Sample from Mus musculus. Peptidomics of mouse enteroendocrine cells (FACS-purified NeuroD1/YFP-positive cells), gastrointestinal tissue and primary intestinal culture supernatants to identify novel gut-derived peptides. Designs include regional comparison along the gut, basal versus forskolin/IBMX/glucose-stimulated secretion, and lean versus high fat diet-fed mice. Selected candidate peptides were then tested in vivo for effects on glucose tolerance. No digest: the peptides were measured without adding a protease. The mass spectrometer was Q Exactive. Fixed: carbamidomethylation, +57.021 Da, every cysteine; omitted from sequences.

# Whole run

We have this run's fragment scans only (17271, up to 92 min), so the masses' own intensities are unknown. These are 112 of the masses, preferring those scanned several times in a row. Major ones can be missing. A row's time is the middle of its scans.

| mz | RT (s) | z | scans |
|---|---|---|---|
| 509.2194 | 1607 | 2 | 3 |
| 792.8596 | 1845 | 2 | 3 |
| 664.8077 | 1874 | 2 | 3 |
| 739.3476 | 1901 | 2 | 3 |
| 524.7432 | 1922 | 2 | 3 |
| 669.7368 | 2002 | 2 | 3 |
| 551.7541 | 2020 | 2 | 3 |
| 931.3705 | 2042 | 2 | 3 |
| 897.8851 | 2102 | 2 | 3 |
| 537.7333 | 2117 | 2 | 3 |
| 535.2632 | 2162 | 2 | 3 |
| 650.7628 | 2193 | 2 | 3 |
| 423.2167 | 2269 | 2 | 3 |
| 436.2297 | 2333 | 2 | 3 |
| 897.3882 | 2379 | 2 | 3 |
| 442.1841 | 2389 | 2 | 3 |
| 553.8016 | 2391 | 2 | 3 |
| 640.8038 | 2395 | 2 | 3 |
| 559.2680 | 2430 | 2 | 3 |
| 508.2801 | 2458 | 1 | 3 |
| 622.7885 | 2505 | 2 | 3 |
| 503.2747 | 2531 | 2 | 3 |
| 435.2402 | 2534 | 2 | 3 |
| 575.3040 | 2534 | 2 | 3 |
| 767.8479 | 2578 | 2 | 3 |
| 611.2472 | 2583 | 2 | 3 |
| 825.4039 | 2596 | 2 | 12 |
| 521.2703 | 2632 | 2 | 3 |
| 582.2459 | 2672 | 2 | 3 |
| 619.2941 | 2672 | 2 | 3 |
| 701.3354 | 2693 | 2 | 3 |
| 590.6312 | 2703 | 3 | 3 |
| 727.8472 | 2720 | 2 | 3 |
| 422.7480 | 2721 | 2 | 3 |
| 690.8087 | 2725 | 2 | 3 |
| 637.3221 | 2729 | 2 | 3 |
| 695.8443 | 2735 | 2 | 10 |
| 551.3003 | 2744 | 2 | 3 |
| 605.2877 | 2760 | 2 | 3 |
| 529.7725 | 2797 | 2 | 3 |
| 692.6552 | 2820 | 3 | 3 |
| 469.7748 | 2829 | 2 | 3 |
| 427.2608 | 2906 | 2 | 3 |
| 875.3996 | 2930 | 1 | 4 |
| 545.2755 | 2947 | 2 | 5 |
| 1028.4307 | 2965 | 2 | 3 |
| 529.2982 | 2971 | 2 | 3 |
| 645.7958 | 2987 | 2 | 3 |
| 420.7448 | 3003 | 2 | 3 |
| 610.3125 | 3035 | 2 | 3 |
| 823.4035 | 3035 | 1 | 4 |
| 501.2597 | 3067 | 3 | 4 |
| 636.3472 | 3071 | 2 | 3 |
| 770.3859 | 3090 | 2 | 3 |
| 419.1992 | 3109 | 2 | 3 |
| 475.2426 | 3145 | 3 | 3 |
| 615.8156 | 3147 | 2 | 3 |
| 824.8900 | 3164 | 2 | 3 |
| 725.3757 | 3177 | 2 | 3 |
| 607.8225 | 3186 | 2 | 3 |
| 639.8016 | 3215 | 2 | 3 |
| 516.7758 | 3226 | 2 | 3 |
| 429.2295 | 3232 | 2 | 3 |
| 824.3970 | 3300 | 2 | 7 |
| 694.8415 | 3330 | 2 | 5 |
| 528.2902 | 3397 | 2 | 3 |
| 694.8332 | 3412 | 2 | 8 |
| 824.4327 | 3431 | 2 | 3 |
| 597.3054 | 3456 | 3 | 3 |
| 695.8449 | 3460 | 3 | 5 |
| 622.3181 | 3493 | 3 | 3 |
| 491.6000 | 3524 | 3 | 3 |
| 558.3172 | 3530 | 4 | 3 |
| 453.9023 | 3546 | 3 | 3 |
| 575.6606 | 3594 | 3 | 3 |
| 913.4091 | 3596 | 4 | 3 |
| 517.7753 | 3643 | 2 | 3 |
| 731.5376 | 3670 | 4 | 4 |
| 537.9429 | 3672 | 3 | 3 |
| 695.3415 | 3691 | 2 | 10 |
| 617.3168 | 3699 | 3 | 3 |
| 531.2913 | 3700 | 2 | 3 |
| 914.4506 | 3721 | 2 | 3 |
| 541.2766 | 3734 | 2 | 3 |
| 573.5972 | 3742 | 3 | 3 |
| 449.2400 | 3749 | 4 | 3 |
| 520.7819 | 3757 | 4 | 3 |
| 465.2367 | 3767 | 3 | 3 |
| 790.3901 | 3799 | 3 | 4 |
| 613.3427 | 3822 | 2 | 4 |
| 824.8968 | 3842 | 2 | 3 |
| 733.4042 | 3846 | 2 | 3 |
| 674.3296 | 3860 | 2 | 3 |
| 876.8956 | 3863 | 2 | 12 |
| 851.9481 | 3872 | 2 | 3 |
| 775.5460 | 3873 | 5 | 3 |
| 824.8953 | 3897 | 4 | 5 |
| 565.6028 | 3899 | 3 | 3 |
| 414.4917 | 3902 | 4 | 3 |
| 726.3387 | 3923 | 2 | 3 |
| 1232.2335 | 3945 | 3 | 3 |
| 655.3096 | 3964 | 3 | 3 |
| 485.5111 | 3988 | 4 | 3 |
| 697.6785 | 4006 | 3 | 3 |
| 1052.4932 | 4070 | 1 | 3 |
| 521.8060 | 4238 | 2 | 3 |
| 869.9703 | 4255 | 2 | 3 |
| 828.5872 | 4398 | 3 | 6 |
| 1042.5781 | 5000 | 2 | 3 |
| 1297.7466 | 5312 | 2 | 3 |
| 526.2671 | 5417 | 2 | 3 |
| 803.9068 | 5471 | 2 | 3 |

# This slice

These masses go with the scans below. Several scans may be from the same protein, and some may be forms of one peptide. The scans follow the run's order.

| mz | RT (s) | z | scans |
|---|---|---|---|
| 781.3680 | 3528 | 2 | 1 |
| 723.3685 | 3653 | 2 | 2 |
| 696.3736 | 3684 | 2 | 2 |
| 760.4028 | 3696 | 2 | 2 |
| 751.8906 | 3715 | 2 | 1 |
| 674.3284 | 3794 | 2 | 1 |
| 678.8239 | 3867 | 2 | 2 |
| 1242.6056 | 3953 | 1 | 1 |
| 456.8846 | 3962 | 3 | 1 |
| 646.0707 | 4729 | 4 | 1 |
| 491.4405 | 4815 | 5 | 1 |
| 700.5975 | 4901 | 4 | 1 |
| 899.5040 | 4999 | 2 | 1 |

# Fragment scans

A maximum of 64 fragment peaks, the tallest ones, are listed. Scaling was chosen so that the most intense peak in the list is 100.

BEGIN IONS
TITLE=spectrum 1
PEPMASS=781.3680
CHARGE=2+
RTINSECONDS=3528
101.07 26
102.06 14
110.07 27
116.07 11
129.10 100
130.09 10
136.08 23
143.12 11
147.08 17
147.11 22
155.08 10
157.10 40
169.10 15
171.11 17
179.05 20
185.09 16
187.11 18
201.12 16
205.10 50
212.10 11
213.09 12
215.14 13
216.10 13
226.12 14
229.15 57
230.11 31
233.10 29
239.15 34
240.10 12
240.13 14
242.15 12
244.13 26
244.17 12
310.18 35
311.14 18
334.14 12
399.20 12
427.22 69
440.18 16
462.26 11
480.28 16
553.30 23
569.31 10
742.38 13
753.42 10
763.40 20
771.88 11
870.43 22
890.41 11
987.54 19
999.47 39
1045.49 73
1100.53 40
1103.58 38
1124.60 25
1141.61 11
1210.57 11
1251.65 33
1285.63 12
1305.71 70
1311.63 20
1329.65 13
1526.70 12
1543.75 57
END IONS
Interpretation: TMTQTEQFDAVYK
Match probability: 90%
Source protein: Sulfotransferase 1B1 (Sult1b1, Q9QWG7)
Peak identities:
  147.11 y1
  310.18 y2
  480.28 y4
  742.38 y6
  870.43 y7
  999.47 y8
  1100.53 y9
  1329.65 y11
  233.10 b2
  334.14 b3
  129.10 y1-H2O
  130.09 y1-NH3
  1210.57 y10-H2O
  1311.63 y11-H2O
  205.10 a2
  102.06 imm. E
  136.08 imm. Y

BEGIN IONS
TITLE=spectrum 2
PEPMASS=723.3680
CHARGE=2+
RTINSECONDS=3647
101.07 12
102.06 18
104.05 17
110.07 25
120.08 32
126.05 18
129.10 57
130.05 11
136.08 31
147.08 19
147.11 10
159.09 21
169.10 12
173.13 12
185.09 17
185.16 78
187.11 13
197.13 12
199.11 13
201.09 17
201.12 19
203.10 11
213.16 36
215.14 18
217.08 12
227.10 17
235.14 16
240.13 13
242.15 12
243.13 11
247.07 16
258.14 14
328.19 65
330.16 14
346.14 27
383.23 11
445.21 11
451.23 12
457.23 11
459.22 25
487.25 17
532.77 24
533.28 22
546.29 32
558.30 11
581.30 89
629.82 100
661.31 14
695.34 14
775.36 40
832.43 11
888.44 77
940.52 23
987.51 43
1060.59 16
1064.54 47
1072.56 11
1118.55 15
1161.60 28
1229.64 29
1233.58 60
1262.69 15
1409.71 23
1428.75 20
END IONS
Interpretation: IVDMVLNDGNVEK
Match probability: 99%
Source protein: Sulfotransferase 1B1 (Sult1b1, Q9QWG7)
Peak identities:
  147.11 y1
  546.29 y5
  661.31 y6
  775.36 y7
  888.44 y8
  987.51 y9
  1118.55 y10
  1233.58 y11
  213.16 b2
  328.19 b3
  459.22 b4
  558.30 b5
  129.10 y1-H2O
  258.14 y2-H2O
  185.16 a2
  346.14 VDM internal
  445.21 VDMV internal
  102.06 imm. E
  104.05 imm. M

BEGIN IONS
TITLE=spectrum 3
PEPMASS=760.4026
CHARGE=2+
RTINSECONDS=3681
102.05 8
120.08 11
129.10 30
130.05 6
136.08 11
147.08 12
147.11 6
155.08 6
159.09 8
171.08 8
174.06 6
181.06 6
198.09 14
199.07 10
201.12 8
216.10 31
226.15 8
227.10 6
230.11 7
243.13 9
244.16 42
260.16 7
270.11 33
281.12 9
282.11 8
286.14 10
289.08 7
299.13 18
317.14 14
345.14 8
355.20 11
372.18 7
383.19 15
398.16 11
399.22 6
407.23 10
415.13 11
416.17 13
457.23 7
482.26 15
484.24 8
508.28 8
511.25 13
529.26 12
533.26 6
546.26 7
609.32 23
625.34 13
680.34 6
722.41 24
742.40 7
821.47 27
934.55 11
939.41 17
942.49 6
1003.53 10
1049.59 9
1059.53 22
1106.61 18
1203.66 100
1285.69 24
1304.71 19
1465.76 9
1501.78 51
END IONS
Interpretation: QSTPGDIVITTYPK
Match probability: 98%
Source protein: Sulfotransferase 1B1 (Sult1b1, Q9QWG7)
Peak identities:
  147.11 y1
  244.16 y2
  407.23 y3
  508.28 y4
  609.32 y5
  722.41 y6
  821.47 y7
  934.55 y8
  1049.59 y9
  1106.61 y10
  1203.66 y11
  1304.71 y12
  216.10 b2
  317.14 b3
  129.10 y1-H2O
  226.15 y2-H2O
  198.09 b2-H2O
  199.07 b2-NH3
  299.13 b3-H2O
  155.08 PG internal
  270.11 PGD internal
  286.14 STP internal
  383.19 PGDI internal
  482.26 PGDIV internal
  136.08 imm. Y

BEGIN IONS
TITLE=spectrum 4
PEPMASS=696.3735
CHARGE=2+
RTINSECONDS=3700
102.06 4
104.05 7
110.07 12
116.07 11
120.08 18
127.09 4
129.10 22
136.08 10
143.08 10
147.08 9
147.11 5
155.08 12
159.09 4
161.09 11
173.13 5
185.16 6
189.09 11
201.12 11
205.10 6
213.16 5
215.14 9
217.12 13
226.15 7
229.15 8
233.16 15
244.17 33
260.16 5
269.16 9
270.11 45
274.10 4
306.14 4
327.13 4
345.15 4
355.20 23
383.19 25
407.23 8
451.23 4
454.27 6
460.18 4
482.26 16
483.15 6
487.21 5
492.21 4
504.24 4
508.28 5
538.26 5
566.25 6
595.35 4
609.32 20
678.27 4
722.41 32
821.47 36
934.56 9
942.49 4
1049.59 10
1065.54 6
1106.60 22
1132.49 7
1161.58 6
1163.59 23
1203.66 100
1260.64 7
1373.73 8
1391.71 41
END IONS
Against scan 3, this peptide measures about 128.06 Da lighter. Shared peaks include scan 3's y4, y5, y6, y7, y8, y9, y10 and y11. Moved by the same mass: scan 3's b3 to 189.09 (b2 here).
Interpretation: STPGDIVITTYPK
Match probability: 99%
Source protein: Sulfotransferase 1B1 (Sult1b1, Q9QWG7)
Peak identities:
  147.11 y1
  244.17 y2
  407.23 y3
  508.28 y4
  609.32 y5
  722.41 y6
  821.47 y7
  934.56 y8
  1049.59 y9
  1106.60 y10
  1203.66 y11
  189.09 b2
  129.10 y1-H2O
  226.15 y2-H2O
  161.09 a2
  270.11 PGD internal
  383.19 PGDI internal
  482.26 PGDIV internal
  136.08 imm. Y

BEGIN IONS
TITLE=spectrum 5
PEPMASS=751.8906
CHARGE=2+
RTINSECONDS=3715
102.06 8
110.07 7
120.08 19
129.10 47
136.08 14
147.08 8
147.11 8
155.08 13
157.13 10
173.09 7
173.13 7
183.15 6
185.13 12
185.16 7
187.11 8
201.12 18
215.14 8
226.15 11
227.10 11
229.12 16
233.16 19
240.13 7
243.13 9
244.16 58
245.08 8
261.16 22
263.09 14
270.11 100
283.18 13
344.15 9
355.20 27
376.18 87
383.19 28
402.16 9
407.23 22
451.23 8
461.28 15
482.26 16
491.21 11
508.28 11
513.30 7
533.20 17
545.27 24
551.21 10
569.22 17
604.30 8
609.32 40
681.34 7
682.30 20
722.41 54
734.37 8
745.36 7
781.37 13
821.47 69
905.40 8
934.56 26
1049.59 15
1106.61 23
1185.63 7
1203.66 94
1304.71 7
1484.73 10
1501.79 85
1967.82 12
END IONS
Compared with scan 3, the neutral mass is about 17.02 Da lighter. The peaks in common include scan 3's y5, y6, y7, y8, y9, y10, y11 and y12.
Interpretation: [Gln->pyro-Glu]-QSTPGDIVITTYPK
Match probability: 99%
Source protein: Sulfotransferase 1B1 (Sult1b1, Q9QWG7)
Peak identities:
  147.11 y1
  244.16 y2
  407.23 y3
  508.28 y4
  609.32 y5
  722.41 y6
  821.47 y7
  934.56 y8
  1049.59 y9
  1106.61 y10
  1203.66 y11
  1304.71 y12
  569.22 b6
  682.30 b7
  781.37 b8
  129.10 y1-H2O
  226.15 y2-H2O
  551.21 b6-H2O
  270.11 PGD internal
  383.19 PGDI internal
  482.26 PGDIV internal
  136.08 imm. Y

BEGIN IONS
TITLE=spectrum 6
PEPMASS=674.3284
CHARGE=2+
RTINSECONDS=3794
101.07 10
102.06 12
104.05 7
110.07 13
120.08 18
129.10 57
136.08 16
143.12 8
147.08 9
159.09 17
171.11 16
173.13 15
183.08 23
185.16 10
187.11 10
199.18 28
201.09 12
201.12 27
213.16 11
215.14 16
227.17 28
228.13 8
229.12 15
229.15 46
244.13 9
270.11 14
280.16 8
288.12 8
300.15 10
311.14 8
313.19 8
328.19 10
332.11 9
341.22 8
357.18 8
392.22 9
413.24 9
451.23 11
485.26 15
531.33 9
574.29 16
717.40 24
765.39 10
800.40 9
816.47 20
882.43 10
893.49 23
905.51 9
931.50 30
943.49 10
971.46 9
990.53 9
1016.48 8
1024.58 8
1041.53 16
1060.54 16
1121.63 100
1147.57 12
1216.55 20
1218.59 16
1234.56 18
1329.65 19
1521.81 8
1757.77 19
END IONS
Interpretation: [Acetyl]-SASEDVWRKDL
Match probability: 99%
Source protein: Sulfotransferase 1B1 (Sult1b1, Q9QWG7)
Peak identities:
  531.33 y4
  717.40 y5
  816.47 y6
  931.50 y7
  1060.54 y8
  1147.57 y9
  574.29 y9^2+
  1218.59 y10
  201.09 b2
  288.12 b3
  1216.55 b10
  229.12 y2-H2O
  183.08 b2-H2O
  270.11 b3-H2O
  102.06 a1
  332.11 SED internal
  159.09 imm. W

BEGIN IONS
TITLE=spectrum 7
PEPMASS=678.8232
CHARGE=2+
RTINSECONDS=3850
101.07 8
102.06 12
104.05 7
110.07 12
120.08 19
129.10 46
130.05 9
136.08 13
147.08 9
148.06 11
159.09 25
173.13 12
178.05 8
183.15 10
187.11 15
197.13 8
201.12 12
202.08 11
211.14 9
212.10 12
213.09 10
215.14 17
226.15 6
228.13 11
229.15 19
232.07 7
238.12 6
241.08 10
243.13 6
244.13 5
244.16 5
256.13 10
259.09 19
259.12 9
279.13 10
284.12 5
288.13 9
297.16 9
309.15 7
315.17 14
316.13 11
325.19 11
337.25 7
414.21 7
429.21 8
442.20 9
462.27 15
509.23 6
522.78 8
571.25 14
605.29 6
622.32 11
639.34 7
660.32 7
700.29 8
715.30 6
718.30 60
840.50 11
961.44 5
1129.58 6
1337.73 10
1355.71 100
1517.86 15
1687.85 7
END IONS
Interpretation: NSINPLPGTWEE
Match probability: 90%
Source protein: Sulfotransferase 1B1 (Sult1b1, Q9QWG7)
Peak identities:
  148.06 y1
  718.30 y6
  202.08 b2
  315.17 b3
  429.21 b4
  639.34 b6
  130.05 y1-H2O
  259.09 y2-H2O
  700.29 y6-H2O
  297.16 b3-H2O
  509.23 b5-NH3
  622.32 b6-NH3
  238.12 PGT-H2O internal
  256.13 PGT internal
  325.19 INP internal
  442.20 PGTW internal
  571.25 PGTWE internal
  102.06 imm. E
  159.09 imm. W

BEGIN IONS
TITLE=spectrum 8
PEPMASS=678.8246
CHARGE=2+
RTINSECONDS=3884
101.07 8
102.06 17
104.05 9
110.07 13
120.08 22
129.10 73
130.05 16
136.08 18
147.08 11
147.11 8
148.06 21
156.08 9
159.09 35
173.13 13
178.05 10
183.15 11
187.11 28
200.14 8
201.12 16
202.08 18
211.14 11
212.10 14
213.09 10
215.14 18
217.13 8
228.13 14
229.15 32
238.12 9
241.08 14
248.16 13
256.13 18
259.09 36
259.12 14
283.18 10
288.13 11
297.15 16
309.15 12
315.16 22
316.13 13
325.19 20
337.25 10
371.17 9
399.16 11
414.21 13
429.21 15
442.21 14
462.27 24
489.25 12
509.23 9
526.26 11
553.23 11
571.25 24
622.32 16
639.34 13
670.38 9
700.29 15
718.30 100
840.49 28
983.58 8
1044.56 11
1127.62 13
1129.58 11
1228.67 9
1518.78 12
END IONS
Same precursor as scan 7. Recurring here: scan 7's b2, b3, b4, b6, y1 and y6.
Interpretation: NSINPLPGTWEE
Match probability: 99%
Source protein: Sulfotransferase 1B1 (Sult1b1, Q9QWG7)
Peak identities:
  148.06 y1
  718.30 y6
  202.08 b2
  315.16 b3
  429.21 b4
  526.26 b5
  639.34 b6
  130.05 y1-H2O
  259.09 y2-H2O
  700.29 y6-H2O
  297.15 b3-H2O
  509.23 b5-NH3
  622.32 b6-NH3
  238.12 PGT-H2O internal
  256.13 PGT internal
  325.19 INP internal
  442.21 PGTW internal
  571.25 PGTWE internal
  102.06 imm. E
  159.09 imm. W

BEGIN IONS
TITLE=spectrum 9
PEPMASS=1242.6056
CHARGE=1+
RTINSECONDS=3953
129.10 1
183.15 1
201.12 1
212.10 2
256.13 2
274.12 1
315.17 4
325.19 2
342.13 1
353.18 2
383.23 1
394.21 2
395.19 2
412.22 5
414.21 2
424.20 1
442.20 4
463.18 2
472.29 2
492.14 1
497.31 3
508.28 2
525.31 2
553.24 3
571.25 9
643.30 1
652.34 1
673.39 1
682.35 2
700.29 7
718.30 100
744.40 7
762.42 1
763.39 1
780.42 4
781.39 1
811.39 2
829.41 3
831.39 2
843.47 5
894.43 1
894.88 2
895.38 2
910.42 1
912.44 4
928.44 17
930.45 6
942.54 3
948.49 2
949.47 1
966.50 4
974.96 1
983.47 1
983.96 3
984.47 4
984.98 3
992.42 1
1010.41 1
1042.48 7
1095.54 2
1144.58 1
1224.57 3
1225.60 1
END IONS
Relative to scan 7, the neutral mass is about 114.03 Da lighter. Shared peaks include scan 7's y6. Moved by the same mass: that scan's b4 to 315.17 (b3 here), b6 to 525.31 (b5 here).
Interpretation: SINPLPGTWEE
Match probability: 99%
Source protein: Sulfotransferase 1B1 (Sult1b1, Q9QWG7)
Peak identities:
  463.18 y3
  718.30 y6
  831.39 y7
  928.44 y8
  1042.48 y9
  201.12 b2
  315.17 b3
  412.22 b4
  525.31 b5
  780.42 b8
  966.50 b9
  1095.54 b10
  700.29 y6-H2O
  910.42 y8-H2O
  508.28 b5-NH3
  763.39 b8-NH3
  948.49 b9-H2O
  949.47 b9-NH3
  497.31 a5
  212.10 NP internal
  256.13 PGT internal
  325.19 INP internal
  442.20 PGTW internal
  571.25 PGTWE internal
  652.34 PLPGTW internal
Likely co-fragmented peptide: LCSEDASYINGETVVVGGGTPSRL/2 at m/z 1241.10, with b2 274.12, y4 472.29, y8 744.40, y9 843.47, y10 942.54

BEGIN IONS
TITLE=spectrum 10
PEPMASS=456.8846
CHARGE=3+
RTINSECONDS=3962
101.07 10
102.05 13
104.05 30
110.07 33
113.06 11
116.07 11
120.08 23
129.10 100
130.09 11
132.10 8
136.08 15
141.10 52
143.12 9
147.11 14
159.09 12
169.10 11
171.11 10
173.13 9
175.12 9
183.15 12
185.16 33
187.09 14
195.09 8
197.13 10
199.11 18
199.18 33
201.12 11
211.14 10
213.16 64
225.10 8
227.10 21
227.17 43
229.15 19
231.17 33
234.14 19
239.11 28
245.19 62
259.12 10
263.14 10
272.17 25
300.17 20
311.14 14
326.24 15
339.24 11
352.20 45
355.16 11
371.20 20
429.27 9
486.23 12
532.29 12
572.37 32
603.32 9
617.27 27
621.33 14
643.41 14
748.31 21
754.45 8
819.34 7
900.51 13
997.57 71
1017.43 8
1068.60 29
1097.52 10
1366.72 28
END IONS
Interpretation: THLPTAMMDHSK
Match probability: 99%
Source protein: Sulfotransferase 1B1 (Sult1b1, Q9QWG7)
Peak identities:
  147.11 y1
  234.14 y2
  371.20 y3
  486.23 y4
  617.27 y5
  748.31 y6
  819.34 y7
  239.11 b2
  352.20 b3
  621.33 b6
  129.10 y1-H2O
  130.09 y1-NH3
  532.29 b5-H2O
  603.32 b6-H2O
  104.05 imm. M
  110.07 imm. H
Likely co-fragmented peptide: LWAPEQAPLKSK/3 at m/z 456.59, with b2 300.17, y5 572.37, y6 643.41, y8 900.51, y9 997.57, y10 1068.60

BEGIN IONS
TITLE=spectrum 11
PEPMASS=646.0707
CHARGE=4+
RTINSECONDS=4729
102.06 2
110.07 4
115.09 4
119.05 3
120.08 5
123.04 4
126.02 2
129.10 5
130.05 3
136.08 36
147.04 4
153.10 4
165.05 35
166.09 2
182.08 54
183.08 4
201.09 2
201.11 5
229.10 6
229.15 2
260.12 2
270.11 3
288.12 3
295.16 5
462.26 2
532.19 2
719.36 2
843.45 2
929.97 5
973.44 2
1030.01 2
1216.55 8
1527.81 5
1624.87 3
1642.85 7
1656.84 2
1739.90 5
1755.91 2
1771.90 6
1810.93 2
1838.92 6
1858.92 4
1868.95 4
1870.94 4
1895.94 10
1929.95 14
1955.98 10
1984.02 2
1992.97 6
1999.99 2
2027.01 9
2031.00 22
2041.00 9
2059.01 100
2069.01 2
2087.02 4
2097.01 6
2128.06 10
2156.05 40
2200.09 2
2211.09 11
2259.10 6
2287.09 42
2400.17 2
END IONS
Against scan 6, this peptide measures about 1233.61 Da heavier. The peaks in common include that scan's b2, b3 and b10.
Interpretation: [Acetyl]-SASEDVWRKDLKMIHGYPMIY
Match probability: 99%
Source protein: Sulfotransferase 1B1 (Sult1b1, Q9QWG7)
Peak identities:
  182.08 y1
  295.16 y2
  130.05 b1
  201.09 b2
  288.12 b3
  532.19 b5
  973.44 b8
  1216.55 b10
  1838.92 b15
  1895.94 b16
  2059.01 b17
  1030.01 b17^2+
  2156.05 b18
  719.36 b18^3+
  2287.09 b19
  2400.17 b20
  183.08 b2-H2O
  270.11 b3-H2O
  2041.00 b17-H2O
  102.06 a1
  260.12 a3
  1810.93 a15
  2031.00 a17
  2128.06 a18
  2259.10 a19
  201.11 PM-CO internal
  229.10 PM internal
  110.07 imm. H
  136.08 imm. Y

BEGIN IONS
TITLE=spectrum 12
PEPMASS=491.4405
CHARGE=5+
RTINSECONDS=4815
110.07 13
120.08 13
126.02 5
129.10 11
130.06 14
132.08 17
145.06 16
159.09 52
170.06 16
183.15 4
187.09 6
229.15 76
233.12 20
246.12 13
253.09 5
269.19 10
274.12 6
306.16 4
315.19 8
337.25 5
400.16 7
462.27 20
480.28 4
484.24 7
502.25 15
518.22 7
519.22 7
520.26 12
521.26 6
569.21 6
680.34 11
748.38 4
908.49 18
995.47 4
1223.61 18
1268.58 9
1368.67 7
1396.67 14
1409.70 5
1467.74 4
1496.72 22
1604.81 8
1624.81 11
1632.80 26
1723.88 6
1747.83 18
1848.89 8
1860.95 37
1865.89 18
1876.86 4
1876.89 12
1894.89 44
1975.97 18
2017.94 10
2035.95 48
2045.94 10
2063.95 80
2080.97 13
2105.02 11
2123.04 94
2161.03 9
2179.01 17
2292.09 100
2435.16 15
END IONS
Interpretation: GSWFDHVKSWWEKREEHPL
Match probability: 99%
Source protein: Sulfotransferase 1B1 (Sult1b1, Q9QWG7)
Peak identities:
  229.15 y2
  908.49 y7
  1223.61 y9
  1409.70 y10
  1496.72 y11
  1624.81 y12
  1723.88 y13
  1860.95 y14
  1975.97 y15
  2123.04 y16
  145.06 b2
  2105.02 y16-H2O
  2292.09 y17-NH3
  246.12 SW-CO internal
  253.09 DH internal
  274.12 SW internal
  400.16 FDH internal
  110.07 imm. H
  120.08 imm. F
  159.09 imm. W

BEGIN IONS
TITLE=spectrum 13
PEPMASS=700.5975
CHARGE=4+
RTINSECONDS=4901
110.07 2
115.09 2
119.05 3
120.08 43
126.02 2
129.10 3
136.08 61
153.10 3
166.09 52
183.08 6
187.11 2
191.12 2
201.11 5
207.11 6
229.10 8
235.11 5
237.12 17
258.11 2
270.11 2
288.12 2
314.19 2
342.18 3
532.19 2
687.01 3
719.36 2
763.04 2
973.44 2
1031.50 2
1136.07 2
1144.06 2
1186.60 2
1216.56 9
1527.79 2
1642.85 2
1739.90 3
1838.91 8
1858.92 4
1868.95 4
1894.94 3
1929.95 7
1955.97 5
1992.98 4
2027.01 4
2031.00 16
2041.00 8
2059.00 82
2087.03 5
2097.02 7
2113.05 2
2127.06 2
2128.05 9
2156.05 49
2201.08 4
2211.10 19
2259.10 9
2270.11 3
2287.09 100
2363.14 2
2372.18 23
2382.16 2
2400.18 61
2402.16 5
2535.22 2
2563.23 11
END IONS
Relative to scan 11, this peptide measures about 218.11 Da heavier. The peaks in common include scan 11's b8, b10, b15, b17, b18, b18^3+, b19 and b20.
Interpretation: [Acetyl]-SASEDVWRKDLKMIHGYPMIYAF
Match probability: 99%
Source protein: Sulfotransferase 1B1 (Sult1b1, Q9QWG7)
Peak identities:
  166.09 y1
  237.12 y2
  288.12 b3
  532.19 b5
  973.44 b8
  1216.56 b10
  1838.91 b15
  2059.00 b17
  687.01 b17^3+
  2156.05 b18
  719.36 b18^3+
  2287.09 b19
  1144.06 b19^2+
  763.04 b19^3+
  2400.18 b20
  2563.23 b21
  183.08 b2-H2O
  270.11 b3-H2O
  2041.00 b17-H2O
  2382.16 b20-H2O
  2031.00 a17
  2128.05 a18
  2259.10 a19
  2372.18 a20
  201.11 PM-CO internal
  207.11 YA-CO internal
  229.10 PM internal
  235.11 YA internal
  342.18 PMI internal
  110.07 imm. H
  120.08 imm. F
  136.08 imm. Y

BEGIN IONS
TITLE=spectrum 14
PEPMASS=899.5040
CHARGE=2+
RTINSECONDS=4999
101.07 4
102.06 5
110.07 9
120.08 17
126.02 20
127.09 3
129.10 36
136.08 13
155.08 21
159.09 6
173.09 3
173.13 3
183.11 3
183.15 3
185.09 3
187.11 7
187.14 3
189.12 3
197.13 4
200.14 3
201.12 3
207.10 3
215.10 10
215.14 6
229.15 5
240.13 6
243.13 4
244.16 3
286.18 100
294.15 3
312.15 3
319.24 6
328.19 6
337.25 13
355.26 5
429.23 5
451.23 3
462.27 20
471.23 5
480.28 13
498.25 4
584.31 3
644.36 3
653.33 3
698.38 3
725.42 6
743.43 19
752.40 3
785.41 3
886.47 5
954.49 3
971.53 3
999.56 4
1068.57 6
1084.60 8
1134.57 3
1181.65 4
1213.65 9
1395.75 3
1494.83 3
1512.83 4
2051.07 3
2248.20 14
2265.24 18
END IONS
Interpretation: DVITSKVPMLELSVPGI
Match probability: 99%
Source protein: Sulfotransferase 1B1 (Sult1b1, Q9QWG7)
Peak identities:
  189.12 y2
  286.18 y3
  215.10 b2
  328.19 b3
  429.23 b4
  644.36 b6
  743.43 b7
  1084.60 b10
  1213.65 b11
  1512.83 b14
  498.25 b5-H2O
  725.42 b7-H2O
  954.49 b9-NH3
  1395.75 b13-H2O
  698.38 b13-H2O^2+
  1494.83 b14-H2O
  187.11 a2
  471.23 PMLE internal
  584.31 PMLEL internal
  102.06 imm. E

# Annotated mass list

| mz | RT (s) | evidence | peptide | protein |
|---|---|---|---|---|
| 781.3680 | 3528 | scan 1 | TMTQTEQFDAVYK | Sult1b1 |
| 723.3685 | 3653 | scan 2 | IVDMVLNDGNVEK | Sult1b1 |
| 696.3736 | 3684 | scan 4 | STPGDIVITTYPK | Sult1b1 |
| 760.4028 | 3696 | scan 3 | QSTPGDIVITTYPK | Sult1b1 |
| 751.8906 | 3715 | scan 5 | [Gln->pyro-Glu]-QSTPGDIVITTYPK | Sult1b1 |
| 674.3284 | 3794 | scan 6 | [Acetyl]-SASEDVWRKDL | Sult1b1 |
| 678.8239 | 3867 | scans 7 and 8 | NSINPLPGTWEE | Sult1b1 |
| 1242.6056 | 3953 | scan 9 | SINPLPGTWEE | Sult1b1 |
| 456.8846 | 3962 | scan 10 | THLPTAMMDHSK | Sult1b1 |
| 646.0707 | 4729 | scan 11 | [Acetyl]-SASEDVWRKDLKMIHGYPMIY | Sult1b1 |
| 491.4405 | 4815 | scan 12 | GSWFDHVKSWWEKREEHPL | Sult1b1 |
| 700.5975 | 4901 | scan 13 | [Acetyl]-SASEDVWRKDLKMIHGYPMIYAF | Sult1b1 |
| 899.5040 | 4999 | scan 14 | DVITSKVPMLELSVPGI | Sult1b1 |

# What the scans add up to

- Scans 1, 2, 3, 4, 5, 6, 7, 8, 9, 10, 11, 12, 13 and 14: 12 peptides of Sulfotransferase 1B1 (Sult1b1, Q9QWG7). These scans cover residues 2-24, 35-48, 57-69, 73-89, 147-158, 171-189, 242-253 and 270-282 of its 299 residues.